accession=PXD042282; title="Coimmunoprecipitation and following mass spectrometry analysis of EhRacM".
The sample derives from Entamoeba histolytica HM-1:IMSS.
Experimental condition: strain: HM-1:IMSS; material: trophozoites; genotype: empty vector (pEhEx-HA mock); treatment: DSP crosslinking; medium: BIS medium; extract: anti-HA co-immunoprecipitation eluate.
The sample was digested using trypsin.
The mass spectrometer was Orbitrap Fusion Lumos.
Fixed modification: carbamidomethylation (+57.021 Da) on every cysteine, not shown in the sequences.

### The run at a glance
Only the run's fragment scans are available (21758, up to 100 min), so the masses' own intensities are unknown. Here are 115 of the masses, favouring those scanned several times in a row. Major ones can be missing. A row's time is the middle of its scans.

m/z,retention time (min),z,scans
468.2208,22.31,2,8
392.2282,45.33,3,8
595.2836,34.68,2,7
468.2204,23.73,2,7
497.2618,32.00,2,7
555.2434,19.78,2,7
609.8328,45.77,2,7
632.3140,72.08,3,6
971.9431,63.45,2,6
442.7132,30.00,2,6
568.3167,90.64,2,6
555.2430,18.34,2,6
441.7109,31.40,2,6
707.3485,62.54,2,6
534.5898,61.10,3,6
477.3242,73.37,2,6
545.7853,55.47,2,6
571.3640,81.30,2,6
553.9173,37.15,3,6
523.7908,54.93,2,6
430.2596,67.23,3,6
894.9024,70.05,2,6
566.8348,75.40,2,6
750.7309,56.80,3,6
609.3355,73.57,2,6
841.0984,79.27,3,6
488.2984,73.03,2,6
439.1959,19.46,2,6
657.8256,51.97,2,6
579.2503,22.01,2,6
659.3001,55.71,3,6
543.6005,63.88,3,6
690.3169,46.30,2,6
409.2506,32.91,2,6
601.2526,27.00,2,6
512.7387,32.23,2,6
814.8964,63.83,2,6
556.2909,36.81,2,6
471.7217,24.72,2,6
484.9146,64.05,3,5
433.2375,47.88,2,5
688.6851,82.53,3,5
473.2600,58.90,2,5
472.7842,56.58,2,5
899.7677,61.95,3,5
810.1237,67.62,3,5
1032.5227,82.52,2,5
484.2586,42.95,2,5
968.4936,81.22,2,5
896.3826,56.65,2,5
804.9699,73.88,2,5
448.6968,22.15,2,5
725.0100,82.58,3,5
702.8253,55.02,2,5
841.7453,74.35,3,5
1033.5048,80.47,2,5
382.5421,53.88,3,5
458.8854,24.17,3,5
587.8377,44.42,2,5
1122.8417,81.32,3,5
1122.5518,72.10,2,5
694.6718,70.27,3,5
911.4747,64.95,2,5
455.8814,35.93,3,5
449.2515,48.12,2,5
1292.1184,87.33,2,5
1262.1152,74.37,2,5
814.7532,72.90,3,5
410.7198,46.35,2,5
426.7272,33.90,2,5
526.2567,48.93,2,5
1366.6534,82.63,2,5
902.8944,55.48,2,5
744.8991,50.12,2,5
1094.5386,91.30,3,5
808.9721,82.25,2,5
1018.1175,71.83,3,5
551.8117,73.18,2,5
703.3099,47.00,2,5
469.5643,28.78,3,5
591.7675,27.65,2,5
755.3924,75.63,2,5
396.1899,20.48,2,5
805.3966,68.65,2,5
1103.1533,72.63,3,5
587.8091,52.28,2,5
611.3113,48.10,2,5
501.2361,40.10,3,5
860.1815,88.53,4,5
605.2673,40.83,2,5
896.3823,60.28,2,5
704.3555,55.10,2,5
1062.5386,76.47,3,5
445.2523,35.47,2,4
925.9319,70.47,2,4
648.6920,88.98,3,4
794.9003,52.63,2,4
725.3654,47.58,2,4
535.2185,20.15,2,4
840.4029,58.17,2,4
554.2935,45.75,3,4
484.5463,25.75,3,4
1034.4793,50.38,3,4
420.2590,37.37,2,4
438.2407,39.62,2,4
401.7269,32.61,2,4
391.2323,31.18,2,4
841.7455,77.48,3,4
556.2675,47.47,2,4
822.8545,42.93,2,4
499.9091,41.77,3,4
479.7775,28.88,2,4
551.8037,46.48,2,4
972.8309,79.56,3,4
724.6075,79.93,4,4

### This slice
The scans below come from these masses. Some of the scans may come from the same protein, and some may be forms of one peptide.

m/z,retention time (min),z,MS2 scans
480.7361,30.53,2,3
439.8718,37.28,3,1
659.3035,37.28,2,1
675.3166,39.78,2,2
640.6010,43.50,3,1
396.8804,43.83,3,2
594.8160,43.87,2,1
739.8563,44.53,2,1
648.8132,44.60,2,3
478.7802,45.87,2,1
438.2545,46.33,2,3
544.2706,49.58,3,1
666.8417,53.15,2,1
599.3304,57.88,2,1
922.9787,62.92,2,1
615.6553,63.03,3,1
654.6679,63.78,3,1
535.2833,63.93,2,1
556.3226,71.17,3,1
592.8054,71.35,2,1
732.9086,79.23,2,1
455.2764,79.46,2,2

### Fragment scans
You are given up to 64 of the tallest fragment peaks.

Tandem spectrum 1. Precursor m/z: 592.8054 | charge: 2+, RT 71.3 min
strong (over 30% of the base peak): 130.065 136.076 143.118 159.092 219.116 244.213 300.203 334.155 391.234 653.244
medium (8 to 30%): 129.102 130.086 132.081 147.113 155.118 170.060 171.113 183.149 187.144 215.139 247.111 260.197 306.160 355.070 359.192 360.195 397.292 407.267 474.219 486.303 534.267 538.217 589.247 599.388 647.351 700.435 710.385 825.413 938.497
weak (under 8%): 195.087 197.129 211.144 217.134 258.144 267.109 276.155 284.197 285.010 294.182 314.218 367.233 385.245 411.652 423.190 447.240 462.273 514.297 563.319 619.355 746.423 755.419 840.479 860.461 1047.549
Suggested sequence: M[Oxidation]VLDFTAPFK
Posterior probability: 0.99
Could also be: none in contention
Fragment ions: 129.102 (y(1)-H2O), 130.086 (y(1)-NH3), 147.113 (y(1)), 219.116 (a(2)), 247.111 (b(2)), 294.182 (y(2)), 360.195 (b(3)), 391.234 (y(3)), 462.273 (y(4)), 563.319 (y(5)), 710.385 (y(6)), 825.413 (y(7)), 938.497 (y(8))

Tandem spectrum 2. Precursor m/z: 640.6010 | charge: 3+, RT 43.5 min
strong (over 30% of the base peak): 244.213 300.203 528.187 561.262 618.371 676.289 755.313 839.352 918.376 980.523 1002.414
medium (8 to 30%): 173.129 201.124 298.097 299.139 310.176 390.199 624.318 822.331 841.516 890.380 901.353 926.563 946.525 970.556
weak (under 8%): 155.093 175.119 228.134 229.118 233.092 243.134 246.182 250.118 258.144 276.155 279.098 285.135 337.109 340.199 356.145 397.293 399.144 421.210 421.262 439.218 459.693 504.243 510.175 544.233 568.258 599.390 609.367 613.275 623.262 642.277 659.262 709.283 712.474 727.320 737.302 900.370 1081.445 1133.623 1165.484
Suggested sequence: HCTELNYYYDGNNEK
Posterior probability: 0.99
Could also be: none in contention
Fragment ions: 228.134 (internal LN), 243.134 (internal EL), 258.144 (y(2)-H2O), 276.155 (y(2)), 279.098 (internal YD), 298.097 (b(2)), 390.199 (y(3)), 399.144 (b(3)), 459.693 (b(7)^2), 504.243 (y(4)), 510.175 (b(4)-H2O), 528.187 (b(4)), 544.233 (y(5)-NH3), 561.262 (y(5)), 623.262 (b(5)-H2O), 659.262 (y(6)-NH3), 676.289 (y(6)), 727.320 (a(6)), 737.302 (b(6)-H2O), 755.313 (b(6)), 822.331 (y(7)-NH3), 839.352 (y(7)), 890.380 (a(7)), 900.370 (b(7)-H2O), 901.353 (b(7)-NH3), 918.376 (b(7)), 1002.414 (y(8)), 1081.445 (b(8)), 1165.484 (y(9))

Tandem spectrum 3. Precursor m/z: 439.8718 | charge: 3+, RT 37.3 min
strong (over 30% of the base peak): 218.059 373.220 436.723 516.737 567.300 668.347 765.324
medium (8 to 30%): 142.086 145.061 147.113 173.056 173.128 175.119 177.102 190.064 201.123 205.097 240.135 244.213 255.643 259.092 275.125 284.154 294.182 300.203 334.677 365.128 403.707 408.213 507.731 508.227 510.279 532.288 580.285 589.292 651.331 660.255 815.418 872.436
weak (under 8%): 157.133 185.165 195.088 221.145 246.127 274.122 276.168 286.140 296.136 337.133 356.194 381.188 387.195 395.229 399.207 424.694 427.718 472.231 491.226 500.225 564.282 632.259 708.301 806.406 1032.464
Suggested sequence: GDICGFTGHPTR
Posterior probability: 0.99
Could also be: none in contention
Fragment ions: 145.061 (a(2)), 173.056 (b(2)), 175.119 (y(1)), 177.102 (internal GF-CO), 190.064 (internal CG-CO), 195.088 (internal GH), 205.097 (internal GF), 218.059 (internal CG), 246.127 (internal IC-CO), 255.643 (y(4)^2), 274.122 (internal IC), 276.168 (y(2)), 284.154 (y(5)^2), 286.140 (b(3)), 296.136 (internal TGH), 334.677 (y(6)^2), 356.194 (y(3)-NH3), 365.128 (internal CGF), 373.220 (y(3)), 399.207 (y(7)-H2O^2), 408.213 (y(7)^2), 427.718 (y(8)-H2O^2), 436.723 (y(8)^2), 507.731 (y(9)-H2O^2), 508.227 (y(9)-NH3^2), 510.279 (y(4)), 516.737 (y(9)^2), 567.300 (y(5)), 668.347 (y(6)), 815.418 (y(7)), 872.436 (y(8)), 1032.464 (y(9))

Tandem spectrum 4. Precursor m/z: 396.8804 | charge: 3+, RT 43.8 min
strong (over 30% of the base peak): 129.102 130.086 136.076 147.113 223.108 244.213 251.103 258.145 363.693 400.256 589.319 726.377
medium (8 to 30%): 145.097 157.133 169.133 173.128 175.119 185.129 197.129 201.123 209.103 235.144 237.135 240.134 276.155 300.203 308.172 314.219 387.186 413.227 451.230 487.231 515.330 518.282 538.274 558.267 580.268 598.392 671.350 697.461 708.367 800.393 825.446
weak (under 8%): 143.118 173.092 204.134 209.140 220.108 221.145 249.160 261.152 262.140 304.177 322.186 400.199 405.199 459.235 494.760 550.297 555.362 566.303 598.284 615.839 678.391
Suggested sequence: ISYVHALEEK
Posterior probability: 0.99
Could also be: none in contention
Fragment ions: 129.102 (y(1)-H2O), 130.086 (y(1)-NH3), 136.076 (imm(Y)), 147.113 (y(1)), 157.133 (internal AL-CO), 173.128 (a(2)), 185.129 (internal AL), 201.123 (b(2)), 209.103 (internal HA), 209.140 (internal VH-CO), 223.108 (internal SY-CO), 237.135 (internal VH), 251.103 (internal SY), 258.145 (y(2)-H2O), 276.155 (y(2)), 308.172 (internal VHA), 322.186 (internal HAL), 363.693 (y(6)^2), 387.186 (y(3)-H2O), 400.199 (internal YVH), 405.199 (y(3)), 413.227 (y(7)^2), 451.230 (internal HALE), 487.231 (internal SYVH), 494.760 (y(8)^2), 518.282 (y(4)), 538.274 (y(9)^2), 589.319 (y(5)), 671.350 (b(6)), 708.367 (y(6)-H2O), 726.377 (y(6)), 825.446 (y(7))

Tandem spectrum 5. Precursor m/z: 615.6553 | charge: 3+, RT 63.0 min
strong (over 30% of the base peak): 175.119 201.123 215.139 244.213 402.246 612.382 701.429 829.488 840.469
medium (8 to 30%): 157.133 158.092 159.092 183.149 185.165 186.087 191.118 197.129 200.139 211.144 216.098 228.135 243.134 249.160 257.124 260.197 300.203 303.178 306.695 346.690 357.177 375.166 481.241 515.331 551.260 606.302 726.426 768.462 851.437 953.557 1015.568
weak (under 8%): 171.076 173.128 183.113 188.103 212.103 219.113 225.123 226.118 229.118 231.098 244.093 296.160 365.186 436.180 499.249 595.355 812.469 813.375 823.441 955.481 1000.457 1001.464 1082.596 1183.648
Suggested sequence: EIANAYTELNNPIVQR
Posterior probability: 0.99
Could also be: none in contention
Fragment ions: 158.092 (y(1)-NH3), 175.119 (y(1)), 183.149 (internal PI-CO), 186.087 (internal AN), 200.139 (internal LN-CO), 211.144 (internal PI), 212.103 (internal NP), 215.139 (a(2)), 225.123 (b(2)-H2O), 228.135 (internal LN), 231.098 (internal TE), 243.134 (b(2)), 257.124 (internal ANA), 296.160 (b(3)-H2O), 303.178 (y(2)), 306.695 (y(5)^2), 357.177 (internal ELN), 402.246 (y(3)), 481.241 (b(5)-H2O), 499.249 (b(5)), 515.331 (y(4)), 595.355 (y(5)-NH3), 612.382 (y(5)), 726.426 (y(6)), 823.441 (y(7)-NH3), 840.469 (y(7)), 953.557 (y(8)), 1082.596 (y(9)), 1183.648 (y(10))

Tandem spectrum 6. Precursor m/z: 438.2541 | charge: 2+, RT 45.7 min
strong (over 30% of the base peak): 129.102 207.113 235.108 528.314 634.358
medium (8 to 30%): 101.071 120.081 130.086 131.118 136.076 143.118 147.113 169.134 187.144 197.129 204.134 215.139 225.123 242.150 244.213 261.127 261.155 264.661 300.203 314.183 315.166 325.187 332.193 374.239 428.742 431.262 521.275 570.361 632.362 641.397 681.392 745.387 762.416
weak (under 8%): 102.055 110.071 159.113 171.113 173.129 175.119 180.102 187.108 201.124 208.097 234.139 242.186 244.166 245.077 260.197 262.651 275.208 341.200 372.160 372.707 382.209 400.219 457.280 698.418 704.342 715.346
Suggested sequence: LQIM[Oxidation]LNK
Posterior probability: 0.99
Could also be: none in contention
Fragment ions: 101.071 (imm(Q)), 129.102 (y(1)-H2O), 130.086 (y(1)-NH3), 147.113 (y(1)), 225.123 (b(2)-NH3), 242.150 (b(2)), 261.155 (y(2)), 374.239 (y(3)), 457.280 (y(4)-CH4SO), 521.275 (y(4)), 570.361 (y(5)-CH4SO), 634.358 (y(5)), 698.418 (y(6)-CH4SO), 745.387 (y(6)-NH3), 762.416 (y(6))
Another precursor seems to contribute: SFIPVQGK/2 at m/z 438.25, with 204.134 (y(2)), 235.108 (b(2)), 332.193 (y(3)), 431.262 (y(4)), 528.314 (y(5)), 641.397 (y(6))

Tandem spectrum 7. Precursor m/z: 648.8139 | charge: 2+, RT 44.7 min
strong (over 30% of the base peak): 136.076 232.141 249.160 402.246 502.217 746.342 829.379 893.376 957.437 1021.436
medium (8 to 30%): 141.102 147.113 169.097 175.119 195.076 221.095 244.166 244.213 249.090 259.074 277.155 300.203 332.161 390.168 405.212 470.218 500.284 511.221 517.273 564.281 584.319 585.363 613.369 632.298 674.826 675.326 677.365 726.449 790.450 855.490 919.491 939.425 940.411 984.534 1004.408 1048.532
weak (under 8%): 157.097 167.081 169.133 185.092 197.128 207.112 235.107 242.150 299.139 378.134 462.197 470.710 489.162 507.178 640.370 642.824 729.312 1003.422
Suggested sequence: M[Oxidation]TEELLGNM[Oxidation]VK
Posterior probability: 0.90
Could also be: none in contention
Fragment ions: 147.113 (y(1)), 185.092 (b(2)-CH4SO), 221.095 (a(2)), 249.090 (b(2)), 378.134 (b(3)), 489.162 (b(4)-H2O), 500.284 (y(5)-CH4SO), 507.178 (b(4)), 564.281 (y(5)), 613.369 (y(6)-CH4SO), 677.365 (y(6)), 726.449 (y(7)-CH4SO), 790.450 (y(7)), 855.490 (y(8)-CH4SO), 919.491 (y(8)), 984.534 (y(9)-CH4SO), 1048.532 (y(9))
Another precursor seems to contribute: YIQM[Oxidation]NDDGIGR/2 at m/z 649.30, with 175.119 (y(1)), 232.141 (y(2)), 277.155 (b(2)), 402.246 (y(4)), 405.212 (b(3)), 517.273 (y(5)), 632.298 (y(6)), 746.342 (y(7)), 893.376 (y(8)), 1021.436 (y(9))

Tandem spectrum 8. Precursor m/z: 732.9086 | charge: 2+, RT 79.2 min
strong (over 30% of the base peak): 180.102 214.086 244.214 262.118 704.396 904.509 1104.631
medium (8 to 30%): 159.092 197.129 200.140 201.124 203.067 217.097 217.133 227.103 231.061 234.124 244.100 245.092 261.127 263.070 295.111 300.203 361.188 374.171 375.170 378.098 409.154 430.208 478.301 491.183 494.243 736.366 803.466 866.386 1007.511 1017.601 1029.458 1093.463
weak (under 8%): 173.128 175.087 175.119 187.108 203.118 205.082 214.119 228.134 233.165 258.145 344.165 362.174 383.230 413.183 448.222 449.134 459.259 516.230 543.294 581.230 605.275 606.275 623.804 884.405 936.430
Suggested sequence: FNVSITVPEFIAK
Posterior probability: 0.99
Could also be: none in contention
Fragment ions: 200.140 (y(2)-H2O), 201.124 (y(2)-NH3), 234.124 (a(2)), 245.092 (b(2)-NH3), 262.118 (b(2)), 344.165 (b(3)-NH3), 361.188 (b(3)), 374.171 (internal PEF), 430.208 (b(4)-H2O), 448.222 (b(4)), 478.301 (y(4)), 543.294 (b(5)-H2O), 704.396 (y(6)), 803.466 (y(7)), 904.509 (y(8)), 1017.601 (y(9)), 1104.631 (y(10))

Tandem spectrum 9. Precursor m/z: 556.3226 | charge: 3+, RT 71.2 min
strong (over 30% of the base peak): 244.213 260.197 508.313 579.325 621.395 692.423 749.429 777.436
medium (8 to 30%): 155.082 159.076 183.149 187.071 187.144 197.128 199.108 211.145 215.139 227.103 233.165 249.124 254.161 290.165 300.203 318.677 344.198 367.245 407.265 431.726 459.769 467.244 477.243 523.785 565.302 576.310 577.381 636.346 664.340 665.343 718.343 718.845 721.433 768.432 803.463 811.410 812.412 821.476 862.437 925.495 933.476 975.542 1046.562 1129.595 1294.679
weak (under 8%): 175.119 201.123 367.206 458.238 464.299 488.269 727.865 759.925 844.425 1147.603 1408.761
Suggested sequence: IPRPLDGPEALTFLK
Posterior probability: 0.99
Could also be: none in contention
Fragment ions: 155.082 (internal GP), 175.119 (b(3)-H2O^2), 183.149 (a(2)), 187.144 (internal LT-CO), 197.128 (internal LT-H2O), 199.108 (internal PE-CO), 211.145 (b(2)), 215.139 (internal LT), 227.103 (internal PE), 249.124 (internal TF), 254.161 (internal PR), 260.197 (y(2)), 367.245 (b(3)), 407.265 (y(3)), 459.769 (y(8)^2), 464.299 (b(4)), 488.269 (b(9)^2), 508.313 (y(4)), 523.785 (b(10)^2), 577.381 (b(5)), 579.325 (internal PRPLD), 621.395 (y(5)), 636.346 (internal PRPLDG), 721.433 (a(7)), 749.429 (b(7)), 768.432 (y(14)-H2O^2), 777.436 (y(14)^2), 803.463 (y(7)-H2O), 821.476 (y(7)), 1046.562 (b(10))

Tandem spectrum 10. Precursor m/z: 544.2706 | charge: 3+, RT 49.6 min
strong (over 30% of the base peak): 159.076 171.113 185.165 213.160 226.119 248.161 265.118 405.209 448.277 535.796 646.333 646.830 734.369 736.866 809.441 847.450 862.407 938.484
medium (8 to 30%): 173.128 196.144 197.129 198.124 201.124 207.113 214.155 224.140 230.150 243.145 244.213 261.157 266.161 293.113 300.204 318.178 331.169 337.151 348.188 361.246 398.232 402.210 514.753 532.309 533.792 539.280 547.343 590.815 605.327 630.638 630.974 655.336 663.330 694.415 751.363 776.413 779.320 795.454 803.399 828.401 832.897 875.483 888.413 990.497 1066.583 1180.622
Suggested sequence: SAYENKEDFVSLTK
Posterior probability: 0.99
Could also be: none in contention
Fragment ions: 159.076 (b(2)), 230.150 (y(2)-H2O), 248.161 (y(2)), 361.246 (y(3)), 448.277 (y(4)), 533.792 (y(9)^2), 547.343 (y(5)), 590.815 (y(10)^2), 646.333 (y(11)-H2O^2), 646.830 (y(11)-H2O^2+i), 655.336 (y(11)^2), 694.415 (y(6)), 736.866 (y(12)^2), 809.441 (y(7)), 938.484 (y(8)), 1066.583 (y(9)), 1180.622 (y(10))
Another precursor seems to contribute: QILSDLANSK/2 at m/z 544.80, with 348.188 (y(3)), 532.309 (y(5)), 734.369 (y(7)), 847.450 (y(8))

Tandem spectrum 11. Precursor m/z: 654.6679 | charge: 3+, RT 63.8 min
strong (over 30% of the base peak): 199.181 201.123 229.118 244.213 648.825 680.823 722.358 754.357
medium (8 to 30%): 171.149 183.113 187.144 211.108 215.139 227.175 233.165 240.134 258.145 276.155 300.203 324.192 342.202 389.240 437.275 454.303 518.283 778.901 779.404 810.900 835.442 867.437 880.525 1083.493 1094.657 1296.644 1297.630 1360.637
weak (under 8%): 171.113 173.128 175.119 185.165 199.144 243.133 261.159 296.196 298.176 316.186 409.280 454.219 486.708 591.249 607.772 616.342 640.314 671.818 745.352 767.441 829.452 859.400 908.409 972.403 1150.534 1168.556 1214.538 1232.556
Suggested sequence: EVILFPTM[Oxidation]RPEDELEK
Posterior probability: 0.99
Could also be: none in contention
Fragment ions: 199.181 (internal IL-CO), 201.123 (a(2)), 211.108 (b(2)-H2O), 227.175 (internal IL), 229.118 (b(2)), 233.165 (internal LF-CO), 243.133 (internal EL), 258.145 (y(2)-H2O), 261.159 (internal LF), 276.155 (y(2)), 324.192 (b(3)-H2O), 342.202 (b(3)), 389.240 (y(3)), 437.275 (b(4)-H2O), 518.283 (y(4)), 648.825 (y(11)-CH4SO^2), 671.818 (y(11)-H2O^2), 680.823 (y(11)^2), 722.358 (y(12)-CH4SO^2), 745.352 (y(12)-H2O^2), 754.357 (y(12)^2), 778.901 (y(13)-CH4SO^2), 779.404 (y(13)-CH4SO^2+i), 810.900 (y(13)^2), 835.442 (y(14)-CH4SO^2), 859.400 (y(7)), 867.437 (y(14)^2), 1296.644 (y(11)-CH4SO), 1360.637 (y(11))
Another precursor seems to contribute: TITILNAQPPLK/2 at m/z 654.90, with 215.139 (b(2)), 316.186 (b(3)), 454.303 (y(4)), 767.441 (y(7)), 880.525 (y(8)), 1094.657 (y(10))

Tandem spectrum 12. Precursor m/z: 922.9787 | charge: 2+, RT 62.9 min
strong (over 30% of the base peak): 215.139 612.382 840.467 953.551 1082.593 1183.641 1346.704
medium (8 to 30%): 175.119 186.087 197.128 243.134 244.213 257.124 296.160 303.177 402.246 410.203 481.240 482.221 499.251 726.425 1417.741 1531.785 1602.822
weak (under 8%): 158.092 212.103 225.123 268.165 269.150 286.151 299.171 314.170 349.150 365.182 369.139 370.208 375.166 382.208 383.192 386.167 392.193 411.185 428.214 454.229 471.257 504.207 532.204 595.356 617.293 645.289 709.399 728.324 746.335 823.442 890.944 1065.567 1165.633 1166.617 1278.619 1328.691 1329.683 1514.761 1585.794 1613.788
The same neutral mass as scan 5, in a different charge state and at about the same time. Shared peaks include that scan's y(2), y(3), y(5), y(6), y(7), y(8), y(9) and y(10).
Suggested sequence: EIANAYTELNNPIVQR
Posterior probability: 0.99
Could also be: none in contention
Fragment ions: 158.092 (y(1)-NH3), 175.119 (y(1)), 186.087 (internal AN), 212.103 (internal NP), 215.139 (a(2)), 225.123 (b(2)-H2O), 243.134 (b(2)), 257.124 (internal ANA), 286.151 (y(2)-NH3), 296.160 (b(3)-H2O), 299.171 (internal IAN), 303.177 (y(2)), 314.170 (b(3)), 349.150 (internal NAY), 370.208 (internal IANA), 402.246 (y(3)), 410.203 (b(4)-H2O), 411.185 (b(4)-NH3), 428.214 (b(4)), 471.257 (a(5)), 481.240 (b(5)-H2O), 482.221 (b(5)-NH3), 499.251 (b(5)), 595.356 (y(5)-NH3), 612.382 (y(5)), 645.289 (b(6)-NH3), 709.399 (y(6)-NH3), 726.425 (y(6)), 746.335 (b(7)-NH3), 823.442 (y(7)-NH3), 840.467 (y(7)), 953.551 (y(8)), 1065.567 (y(9)-NH3), 1082.593 (y(9)), 1165.633 (y(10)-H2O), 1166.617 (y(10)-NH3), 1183.641 (y(10)), 1328.691 (y(11)-H2O), 1329.683 (y(11)-NH3), 1346.704 (y(11)), 1417.741 (y(12)), 1514.761 (y(13)-NH3), 1531.785 (y(13)), 1585.794 (y(14)-NH3), 1602.822 (y(14))

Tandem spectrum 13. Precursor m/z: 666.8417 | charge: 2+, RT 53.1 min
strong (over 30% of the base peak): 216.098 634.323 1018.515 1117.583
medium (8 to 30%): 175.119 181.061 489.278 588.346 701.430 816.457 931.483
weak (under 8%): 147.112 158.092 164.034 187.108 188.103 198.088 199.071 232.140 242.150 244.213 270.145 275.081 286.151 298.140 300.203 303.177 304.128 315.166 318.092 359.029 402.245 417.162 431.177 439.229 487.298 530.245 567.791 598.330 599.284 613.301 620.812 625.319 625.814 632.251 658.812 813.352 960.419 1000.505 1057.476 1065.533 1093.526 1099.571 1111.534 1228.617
Suggested sequence: SQVSDDIVSVAGR
Posterior probability: 0.99
Could also be: none in contention
Fragment ions: 158.092 (y(1)-NH3), 175.119 (y(1)), 187.108 (internal VS), 188.103 (a(2)), 198.088 (b(2)-H2O), 199.071 (b(2)-NH3), 216.098 (b(2)), 232.140 (y(2)), 286.151 (y(3)-NH3), 298.140 (b(3)-NH3), 303.177 (y(3)), 315.166 (b(3)), 318.092 (internal SDD), 402.245 (y(4)), 417.162 (internal VSDD), 431.177 (internal SDDI), 489.278 (y(5)), 588.346 (y(6)), 632.251 (b(6)), 701.430 (y(7)), 816.457 (y(8)), 931.483 (y(9)), 1000.505 (y(10)-H2O), 1018.515 (y(10)), 1099.571 (y(11)-H2O), 1117.583 (y(11)), 1228.617 (y(12)-NH3)

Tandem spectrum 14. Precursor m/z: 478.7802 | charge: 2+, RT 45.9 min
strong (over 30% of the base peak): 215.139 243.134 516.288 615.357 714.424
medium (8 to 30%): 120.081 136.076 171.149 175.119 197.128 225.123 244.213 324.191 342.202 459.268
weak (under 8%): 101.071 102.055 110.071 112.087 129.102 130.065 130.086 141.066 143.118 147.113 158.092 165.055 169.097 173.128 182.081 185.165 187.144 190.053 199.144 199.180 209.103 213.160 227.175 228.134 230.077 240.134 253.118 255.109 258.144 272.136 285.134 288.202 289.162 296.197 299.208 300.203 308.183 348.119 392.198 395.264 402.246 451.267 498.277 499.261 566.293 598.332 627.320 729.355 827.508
Suggested sequence: ELVVGGINR
Posterior probability: 0.99
Could also be: none in contention
Fragment ions: 102.055 (a(1)), 112.087 (imm(R-NH3)), 158.092 (y(1)-NH3), 171.149 (internal VV-CO), 175.119 (y(1)), 185.165 (internal LV-CO), 199.144 (internal VV), 213.160 (internal LV), 215.139 (a(2)), 225.123 (b(2)-H2O), 228.134 (internal IN), 243.134 (b(2)), 272.136 (y(2)-NH3), 289.162 (y(2)), 308.183 (y(6)^2), 324.191 (b(3)-H2O), 342.202 (b(3)), 402.246 (y(3)), 459.268 (y(4)), 499.261 (y(5)-NH3), 516.288 (y(5)), 598.332 (y(6)-NH3), 615.357 (y(6)), 714.424 (y(7)), 827.508 (y(8))

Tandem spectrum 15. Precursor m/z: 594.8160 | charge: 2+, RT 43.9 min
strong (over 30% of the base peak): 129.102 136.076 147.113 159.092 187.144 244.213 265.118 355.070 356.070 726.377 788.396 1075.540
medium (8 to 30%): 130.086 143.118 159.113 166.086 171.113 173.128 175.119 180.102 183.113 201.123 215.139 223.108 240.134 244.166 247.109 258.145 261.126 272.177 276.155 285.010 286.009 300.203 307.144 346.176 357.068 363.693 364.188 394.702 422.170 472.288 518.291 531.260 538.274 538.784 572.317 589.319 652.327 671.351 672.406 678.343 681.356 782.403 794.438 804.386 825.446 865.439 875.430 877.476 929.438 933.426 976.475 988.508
The same neutral mass as scan 4, at another charge and at about the same time. Shared peaks include that scan's b(6), y(1), y(2), y(5), y(6), y(6)^2, y(7) and y(9)^2.
Suggested sequence: ISYVHALEEK
Posterior probability: 0.99
Could also be: none in contention
Fragment ions: 129.102 (y(1)-H2O), 130.086 (y(1)-NH3), 136.076 (imm(Y)), 147.113 (y(1)), 173.128 (a(2)), 183.113 (b(2)-H2O), 201.123 (b(2)), 258.145 (y(2)-H2O), 276.155 (y(2)), 346.176 (b(3)-H2O), 363.693 (y(6)^2), 364.188 (b(3)), 538.274 (y(9)^2), 589.319 (y(5)), 671.351 (b(6)), 726.377 (y(6)), 825.446 (y(7)), 988.508 (y(8)), 1075.540 (y(9))
Another precursor seems to contribute: TLTSPGVIDCK/2 at m/z 595.81, with 215.139 (b(2)), 307.144 (y(2)), 422.170 (y(3)), 788.396 (y(7)), 875.430 (y(8)), 976.475 (y(9))

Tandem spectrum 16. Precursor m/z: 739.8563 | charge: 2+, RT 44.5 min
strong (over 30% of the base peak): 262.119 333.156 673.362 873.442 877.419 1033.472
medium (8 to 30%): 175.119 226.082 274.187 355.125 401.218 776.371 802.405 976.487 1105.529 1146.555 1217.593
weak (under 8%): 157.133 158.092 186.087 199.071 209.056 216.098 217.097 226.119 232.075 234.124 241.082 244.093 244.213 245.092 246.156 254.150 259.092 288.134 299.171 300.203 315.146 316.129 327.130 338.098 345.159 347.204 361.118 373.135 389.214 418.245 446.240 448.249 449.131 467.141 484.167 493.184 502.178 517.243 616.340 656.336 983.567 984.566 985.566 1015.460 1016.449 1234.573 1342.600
Suggested sequence: FNAICAEPQTTAR
Posterior probability: 0.99
Could also be: none in contention
Fragment ions: 158.092 (y(1)-NH3), 175.119 (y(1)), 186.087 (internal NA), 226.119 (internal PQ), 232.075 (internal CA), 234.124 (a(2)), 245.092 (b(2)-NH3), 246.156 (y(2)), 262.119 (b(2)), 299.171 (internal NAI), 315.146 (b(3)-H2O), 316.129 (b(3)-NH3), 333.156 (b(3)), 345.159 (internal AIC), 347.204 (y(3)), 361.118 (internal CAE), 418.245 (a(4)), 446.240 (b(4)), 448.249 (y(4)), 517.243 (y(9)^2), 656.336 (y(6)-NH3), 673.362 (y(6)), 802.405 (y(7)), 873.442 (y(8)), 1015.460 (y(9)-H2O), 1016.449 (y(9)-NH3), 1033.472 (y(9)), 1146.555 (y(10)), 1217.593 (y(11))

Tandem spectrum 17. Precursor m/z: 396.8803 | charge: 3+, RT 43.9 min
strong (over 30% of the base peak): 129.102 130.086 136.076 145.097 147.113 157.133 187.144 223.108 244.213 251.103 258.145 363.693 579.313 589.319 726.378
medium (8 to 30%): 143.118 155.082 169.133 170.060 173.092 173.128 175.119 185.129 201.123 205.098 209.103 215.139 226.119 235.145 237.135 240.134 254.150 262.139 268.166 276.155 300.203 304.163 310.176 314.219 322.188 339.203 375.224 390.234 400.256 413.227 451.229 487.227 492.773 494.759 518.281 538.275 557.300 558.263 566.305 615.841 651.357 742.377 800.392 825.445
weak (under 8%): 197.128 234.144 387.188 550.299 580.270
Same precursor as scan 4 and at about the same time. Shared peaks include that scan's y(4), y(5), y(6), y(6)^2, y(7), y(7)^2, y(8)^2 and y(9)^2.
Suggested sequence: ISYVHALEEK
Posterior probability: 0.99
Could also be: none in contention
Fragment ions: 129.102 (y(1)-H2O), 130.086 (y(1)-NH3), 136.076 (imm(Y)), 147.113 (y(1)), 173.128 (a(2)), 201.123 (b(2)), 258.145 (y(2)-H2O), 276.155 (y(2)), 322.188 (internal HAL), 363.693 (y(6)^2), 387.188 (y(3)-H2O), 413.227 (y(7)^2), 451.229 (internal HALE), 487.227 (internal SYVH), 494.759 (y(8)^2), 518.281 (y(4)), 538.275 (y(9)^2), 589.319 (y(5)), 726.378 (y(6)), 825.445 (y(7))

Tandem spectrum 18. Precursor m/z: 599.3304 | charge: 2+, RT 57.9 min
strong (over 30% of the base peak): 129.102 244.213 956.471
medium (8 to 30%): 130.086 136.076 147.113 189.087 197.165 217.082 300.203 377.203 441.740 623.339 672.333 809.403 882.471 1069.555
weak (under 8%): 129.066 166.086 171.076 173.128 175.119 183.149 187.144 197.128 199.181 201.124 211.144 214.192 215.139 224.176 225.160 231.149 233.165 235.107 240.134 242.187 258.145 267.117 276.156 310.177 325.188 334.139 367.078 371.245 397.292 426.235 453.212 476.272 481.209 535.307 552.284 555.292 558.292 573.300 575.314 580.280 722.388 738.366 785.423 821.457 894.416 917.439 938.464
Suggested sequence: KLFADFVTEK
Posterior probability: 0.99
Could also be: none in contention
Fragment ions: 129.102 (y(1)-H2O), 130.086 (y(1)-NH3), 147.113 (y(1)), 214.192 (a(2)), 224.176 (b(2)-H2O), 225.160 (b(2)-NH3), 242.187 (b(2)), 258.145 (y(2)-H2O), 276.156 (y(2)), 334.139 (internal FAD), 371.245 (b(3)-H2O), 377.203 (y(3)), 476.272 (y(4)), 481.209 (internal FADF), 558.292 (b(5)-NH3), 575.314 (b(5)), 623.339 (y(5)), 722.388 (b(6)), 738.366 (y(6)), 809.403 (y(7)), 821.457 (b(7)), 938.464 (y(8)-H2O), 956.471 (y(8)), 1069.555 (y(9))

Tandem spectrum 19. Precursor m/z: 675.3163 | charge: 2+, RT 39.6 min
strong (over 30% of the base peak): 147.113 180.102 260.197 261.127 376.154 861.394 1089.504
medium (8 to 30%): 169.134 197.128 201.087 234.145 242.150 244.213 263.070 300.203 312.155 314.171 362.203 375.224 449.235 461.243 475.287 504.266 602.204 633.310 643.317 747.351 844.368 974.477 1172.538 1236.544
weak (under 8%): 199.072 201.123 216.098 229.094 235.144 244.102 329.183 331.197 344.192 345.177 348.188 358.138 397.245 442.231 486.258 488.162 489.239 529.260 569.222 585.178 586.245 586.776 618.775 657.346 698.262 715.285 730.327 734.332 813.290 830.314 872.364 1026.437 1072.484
Suggested sequence: LM[Oxidation]DINNEEDIK
Posterior probability: 0.99
Could also be: none in contention
Fragment ions: 147.113 (y(1)), 197.128 (b(2)-CH4SO), 229.094 (internal NN), 260.197 (y(2)), 261.127 (b(2)), 263.070 (internal M[Oxidation]D), 312.155 (b(3)-CH4SO), 358.138 (internal NNE), 375.224 (y(3)), 376.154 (b(3)), 461.243 (a(4)), 486.258 (y(4)-H2O), 488.162 (internal NEED), 489.239 (b(4)), 504.266 (y(4)), 586.776 (y(10)-CH4SO^2), 618.775 (y(10)^2), 633.310 (y(5)), 643.317 (precursor-CH4SO^2), 730.327 (y(6)-NH3), 747.351 (y(6)), 844.368 (y(7)-NH3), 861.394 (y(7)), 974.477 (y(8)), 1026.437 (b(9)-CH4SO), 1072.484 (y(9)-NH3), 1089.504 (y(9)), 1172.538 (y(10)-CH4SO), 1236.544 (y(10))

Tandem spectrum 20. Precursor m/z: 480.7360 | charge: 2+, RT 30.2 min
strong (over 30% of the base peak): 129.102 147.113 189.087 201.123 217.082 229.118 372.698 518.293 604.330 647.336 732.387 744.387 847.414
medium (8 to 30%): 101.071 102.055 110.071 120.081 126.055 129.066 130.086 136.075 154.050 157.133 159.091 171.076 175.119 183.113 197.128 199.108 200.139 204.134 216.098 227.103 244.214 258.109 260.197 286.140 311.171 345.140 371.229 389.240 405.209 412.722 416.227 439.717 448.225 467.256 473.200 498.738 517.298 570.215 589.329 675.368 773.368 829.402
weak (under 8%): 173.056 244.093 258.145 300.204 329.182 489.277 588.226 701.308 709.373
Suggested sequence: SEPELTER
Posterior probability: 0.99
Could also be: none in contention
Fragment ions: 102.055 (imm(E)), 175.119 (y(1)), 189.087 (a(2)), 217.082 (b(2)), 286.140 (a(3)), 372.698 (y(6)^2), 405.209 (y(3)), 518.293 (y(4)), 647.336 (y(5)), 744.387 (y(6))
Another precursor seems to contribute: LDGASGAEIK/2 at m/z 480.75, with 147.113 (y(1)), 229.118 (b(2)), 260.197 (y(2)), 389.240 (y(3)), 517.298 (y(5)), 604.330 (y(6)), 675.368 (y(7)), 701.308 (b(8)), 732.387 (y(8)), 847.414 (y(9))

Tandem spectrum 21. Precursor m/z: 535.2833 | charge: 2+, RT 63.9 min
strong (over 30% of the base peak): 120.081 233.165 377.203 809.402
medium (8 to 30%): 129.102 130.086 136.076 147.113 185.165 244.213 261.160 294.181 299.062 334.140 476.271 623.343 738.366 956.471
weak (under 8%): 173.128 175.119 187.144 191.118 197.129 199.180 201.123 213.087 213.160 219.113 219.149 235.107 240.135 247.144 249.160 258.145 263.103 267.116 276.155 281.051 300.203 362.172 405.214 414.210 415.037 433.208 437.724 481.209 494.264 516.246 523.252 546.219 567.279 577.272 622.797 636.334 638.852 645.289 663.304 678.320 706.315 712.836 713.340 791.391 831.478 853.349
Against scan 18, the neutral mass is about 128.09 Da lighter. Shared peaks include that scan's y(1), y(2), y(3), y(4), y(5), y(6), y(7) and y(8).
Suggested sequence: LFADFVTEK
Posterior probability: 0.99
Could also be: none in contention
Fragment ions: 120.081 (imm(F)), 129.102 (y(1)-H2O), 130.086 (y(1)-NH3), 147.113 (y(1)), 173.128 (internal VT-CO), 191.118 (internal FA-CO), 201.123 (internal VT), 219.113 (internal FA), 219.149 (internal FV-CO), 233.165 (a(2)), 235.107 (internal DF-CO), 247.144 (internal FV), 258.145 (y(2)-H2O), 261.160 (b(2)), 263.103 (internal DF), 276.155 (y(2)), 334.140 (internal FAD), 362.172 (internal DFV), 377.203 (y(3)), 433.208 (internal ADFV), 476.271 (y(4)), 481.209 (internal FADF), 623.343 (y(5)), 738.366 (y(6)), 791.391 (y(7)-H2O), 809.402 (y(7)), 956.471 (y(8))

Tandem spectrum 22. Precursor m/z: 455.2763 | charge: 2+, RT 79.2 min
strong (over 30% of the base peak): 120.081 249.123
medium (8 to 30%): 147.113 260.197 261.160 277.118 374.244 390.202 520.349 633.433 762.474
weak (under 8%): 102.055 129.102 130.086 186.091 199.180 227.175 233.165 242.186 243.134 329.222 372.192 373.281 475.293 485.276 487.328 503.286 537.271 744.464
Suggested sequence: FELFILK
Posterior probability: 0.99
Could also be: none in contention
Fragment ions: 102.055 (imm(E)), 120.081 (imm(F)), 129.102 (y(1)-H2O), 130.086 (y(1)-NH3), 147.113 (y(1)), 199.180 (internal IL-CO), 227.175 (internal IL), 233.165 (internal LF-CO), 242.186 (y(2)-H2O), 243.134 (internal EL), 249.123 (a(2)), 260.197 (y(2)), 261.160 (internal LF), 277.118 (b(2)), 372.192 (b(3)-H2O), 373.281 (y(3)), 374.244 (internal LFI), 390.202 (b(3)), 487.328 (internal LFIL), 503.286 (internal ELFI), 520.349 (y(4)), 537.271 (b(4)), 633.433 (y(5)), 744.464 (y(6)-H2O), 762.474 (y(6))

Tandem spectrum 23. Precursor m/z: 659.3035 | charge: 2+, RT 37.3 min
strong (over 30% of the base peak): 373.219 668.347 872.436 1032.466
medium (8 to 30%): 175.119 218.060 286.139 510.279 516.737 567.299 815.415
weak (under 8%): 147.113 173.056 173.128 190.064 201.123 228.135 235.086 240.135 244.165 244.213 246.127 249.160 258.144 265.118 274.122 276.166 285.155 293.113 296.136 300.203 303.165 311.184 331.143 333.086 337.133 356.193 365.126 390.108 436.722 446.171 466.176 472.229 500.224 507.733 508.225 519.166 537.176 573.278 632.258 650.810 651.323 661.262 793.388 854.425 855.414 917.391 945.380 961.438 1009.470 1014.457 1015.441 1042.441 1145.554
Same neutral mass as scan 3, in a different charge state and at about the same time. The peaks in common include scan 3's y(4), y(5), y(6), y(7), y(8), y(8)^2, y(9) and y(9)^2.
Suggested sequence: GDICGFTGHPTR
Posterior probability: 0.99
Could also be: none in contention
Fragment ions: 173.056 (b(2)), 175.119 (y(1)), 190.064 (internal CG-CO), 218.060 (internal CG), 246.127 (internal IC-CO), 258.144 (a(3)), 274.122 (internal IC), 276.166 (y(2)), 286.139 (b(3)), 296.136 (internal TGH), 331.143 (internal ICG), 356.193 (y(3)-NH3), 365.126 (internal CGF), 373.219 (y(3)), 436.722 (y(8)^2), 446.171 (b(4)), 466.176 (internal CGFT), 507.733 (y(9)-H2O^2), 508.225 (y(9)-NH3^2), 510.279 (y(4)), 516.737 (y(9)^2), 567.299 (y(5)), 573.278 (y(10)^2), 651.323 (y(6)-NH3), 668.347 (y(6)), 815.415 (y(7)), 854.425 (y(8)-H2O), 855.414 (y(8)-NH3), 872.436 (y(8)), 917.391 (a(9)), 945.380 (b(9)), 1014.457 (y(9)-H2O), 1015.441 (y(9)-NH3), 1032.466 (y(9)), 1042.441 (b(10)), 1145.554 (y(10))

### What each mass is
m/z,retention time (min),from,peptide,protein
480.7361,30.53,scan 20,SEPELTER,Lysine--tRNA ligase (C4M7X2)
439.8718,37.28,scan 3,GDICGFTGHPTR,Lysine--tRNA ligase (C4M7X2)
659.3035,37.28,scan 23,GDICGFTGHPTR,Lysine--tRNA ligase (C4M7X2)
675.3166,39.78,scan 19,LM[Oxidation]DINNEEDIK,Lysine--tRNA ligase (C4M7X2)
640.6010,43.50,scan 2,HCTELNYYYDGNNEK,Lysine--tRNA ligase (C4M7X2)
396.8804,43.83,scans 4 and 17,ISYVHALEEK,Lysine--tRNA ligase (C4M7X2)
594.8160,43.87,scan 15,ISYVHALEEK,Lysine--tRNA ligase (C4M7X2)
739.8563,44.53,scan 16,FNAICAEPQTTAR,Lysine--tRNA ligase (C4M7X2)
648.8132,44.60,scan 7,M[Oxidation]TEELLGNM[Oxidation]VK,Lysine--tRNA ligase (C4M7X2)
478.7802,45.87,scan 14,ELVVGGINR,Lysine--tRNA ligase (C4M7X2)
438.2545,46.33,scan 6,LQIM[Oxidation]LNK,Lysine--tRNA ligase (C4M7X2)
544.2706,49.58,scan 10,SAYENKEDFVSLTK,Lysine--tRNA ligase (C4M7X2)
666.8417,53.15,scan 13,SQVSDDIVSVAGR,Lysine--tRNA ligase (C4M7X2)
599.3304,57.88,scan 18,KLFADFVTEK,Lysine--tRNA ligase (C4M7X2)
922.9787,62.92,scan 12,EIANAYTELNNPIVQR,Lysine--tRNA ligase (C4M7X2)
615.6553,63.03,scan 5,EIANAYTELNNPIVQR,Lysine--tRNA ligase (C4M7X2)
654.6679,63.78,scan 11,EVILFPTM[Oxidation]RPEDELEK,Lysine--tRNA ligase (C4M7X2)
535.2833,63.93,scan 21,LFADFVTEK,Lysine--tRNA ligase (C4M7X2)
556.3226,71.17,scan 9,IPRPLDGPEALTFLK,Lysine--tRNA ligase (C4M7X2)
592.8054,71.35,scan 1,M[Oxidation]VLDFTAPFK,Lysine--tRNA ligase (C4M7X2)
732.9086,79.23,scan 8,FNVSITVPEFIAK,Lysine--tRNA ligase (C4M7X2)
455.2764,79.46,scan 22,FELFILK,Lysine--tRNA ligase (C4M7X2)

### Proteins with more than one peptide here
- Scans 1, 2, 3, 4, 5, 6, 7, 8, 9, 10, 11, 12, 13, 14, 15, 16, 17, 18, 19, 20, 21, 22 and 23: 19 peptides of Lysine--tRNA ligase (EHI_047810, C4M7X2). These scans cover residues 28-40, 47-59, 82-102, 107-118, 234-242, 281-291, 306-316, 342-356, 360-369, 371-380, 382-391, 396-410, 416-428, 464-478, 480-495 and 552-567 of its 769 residues.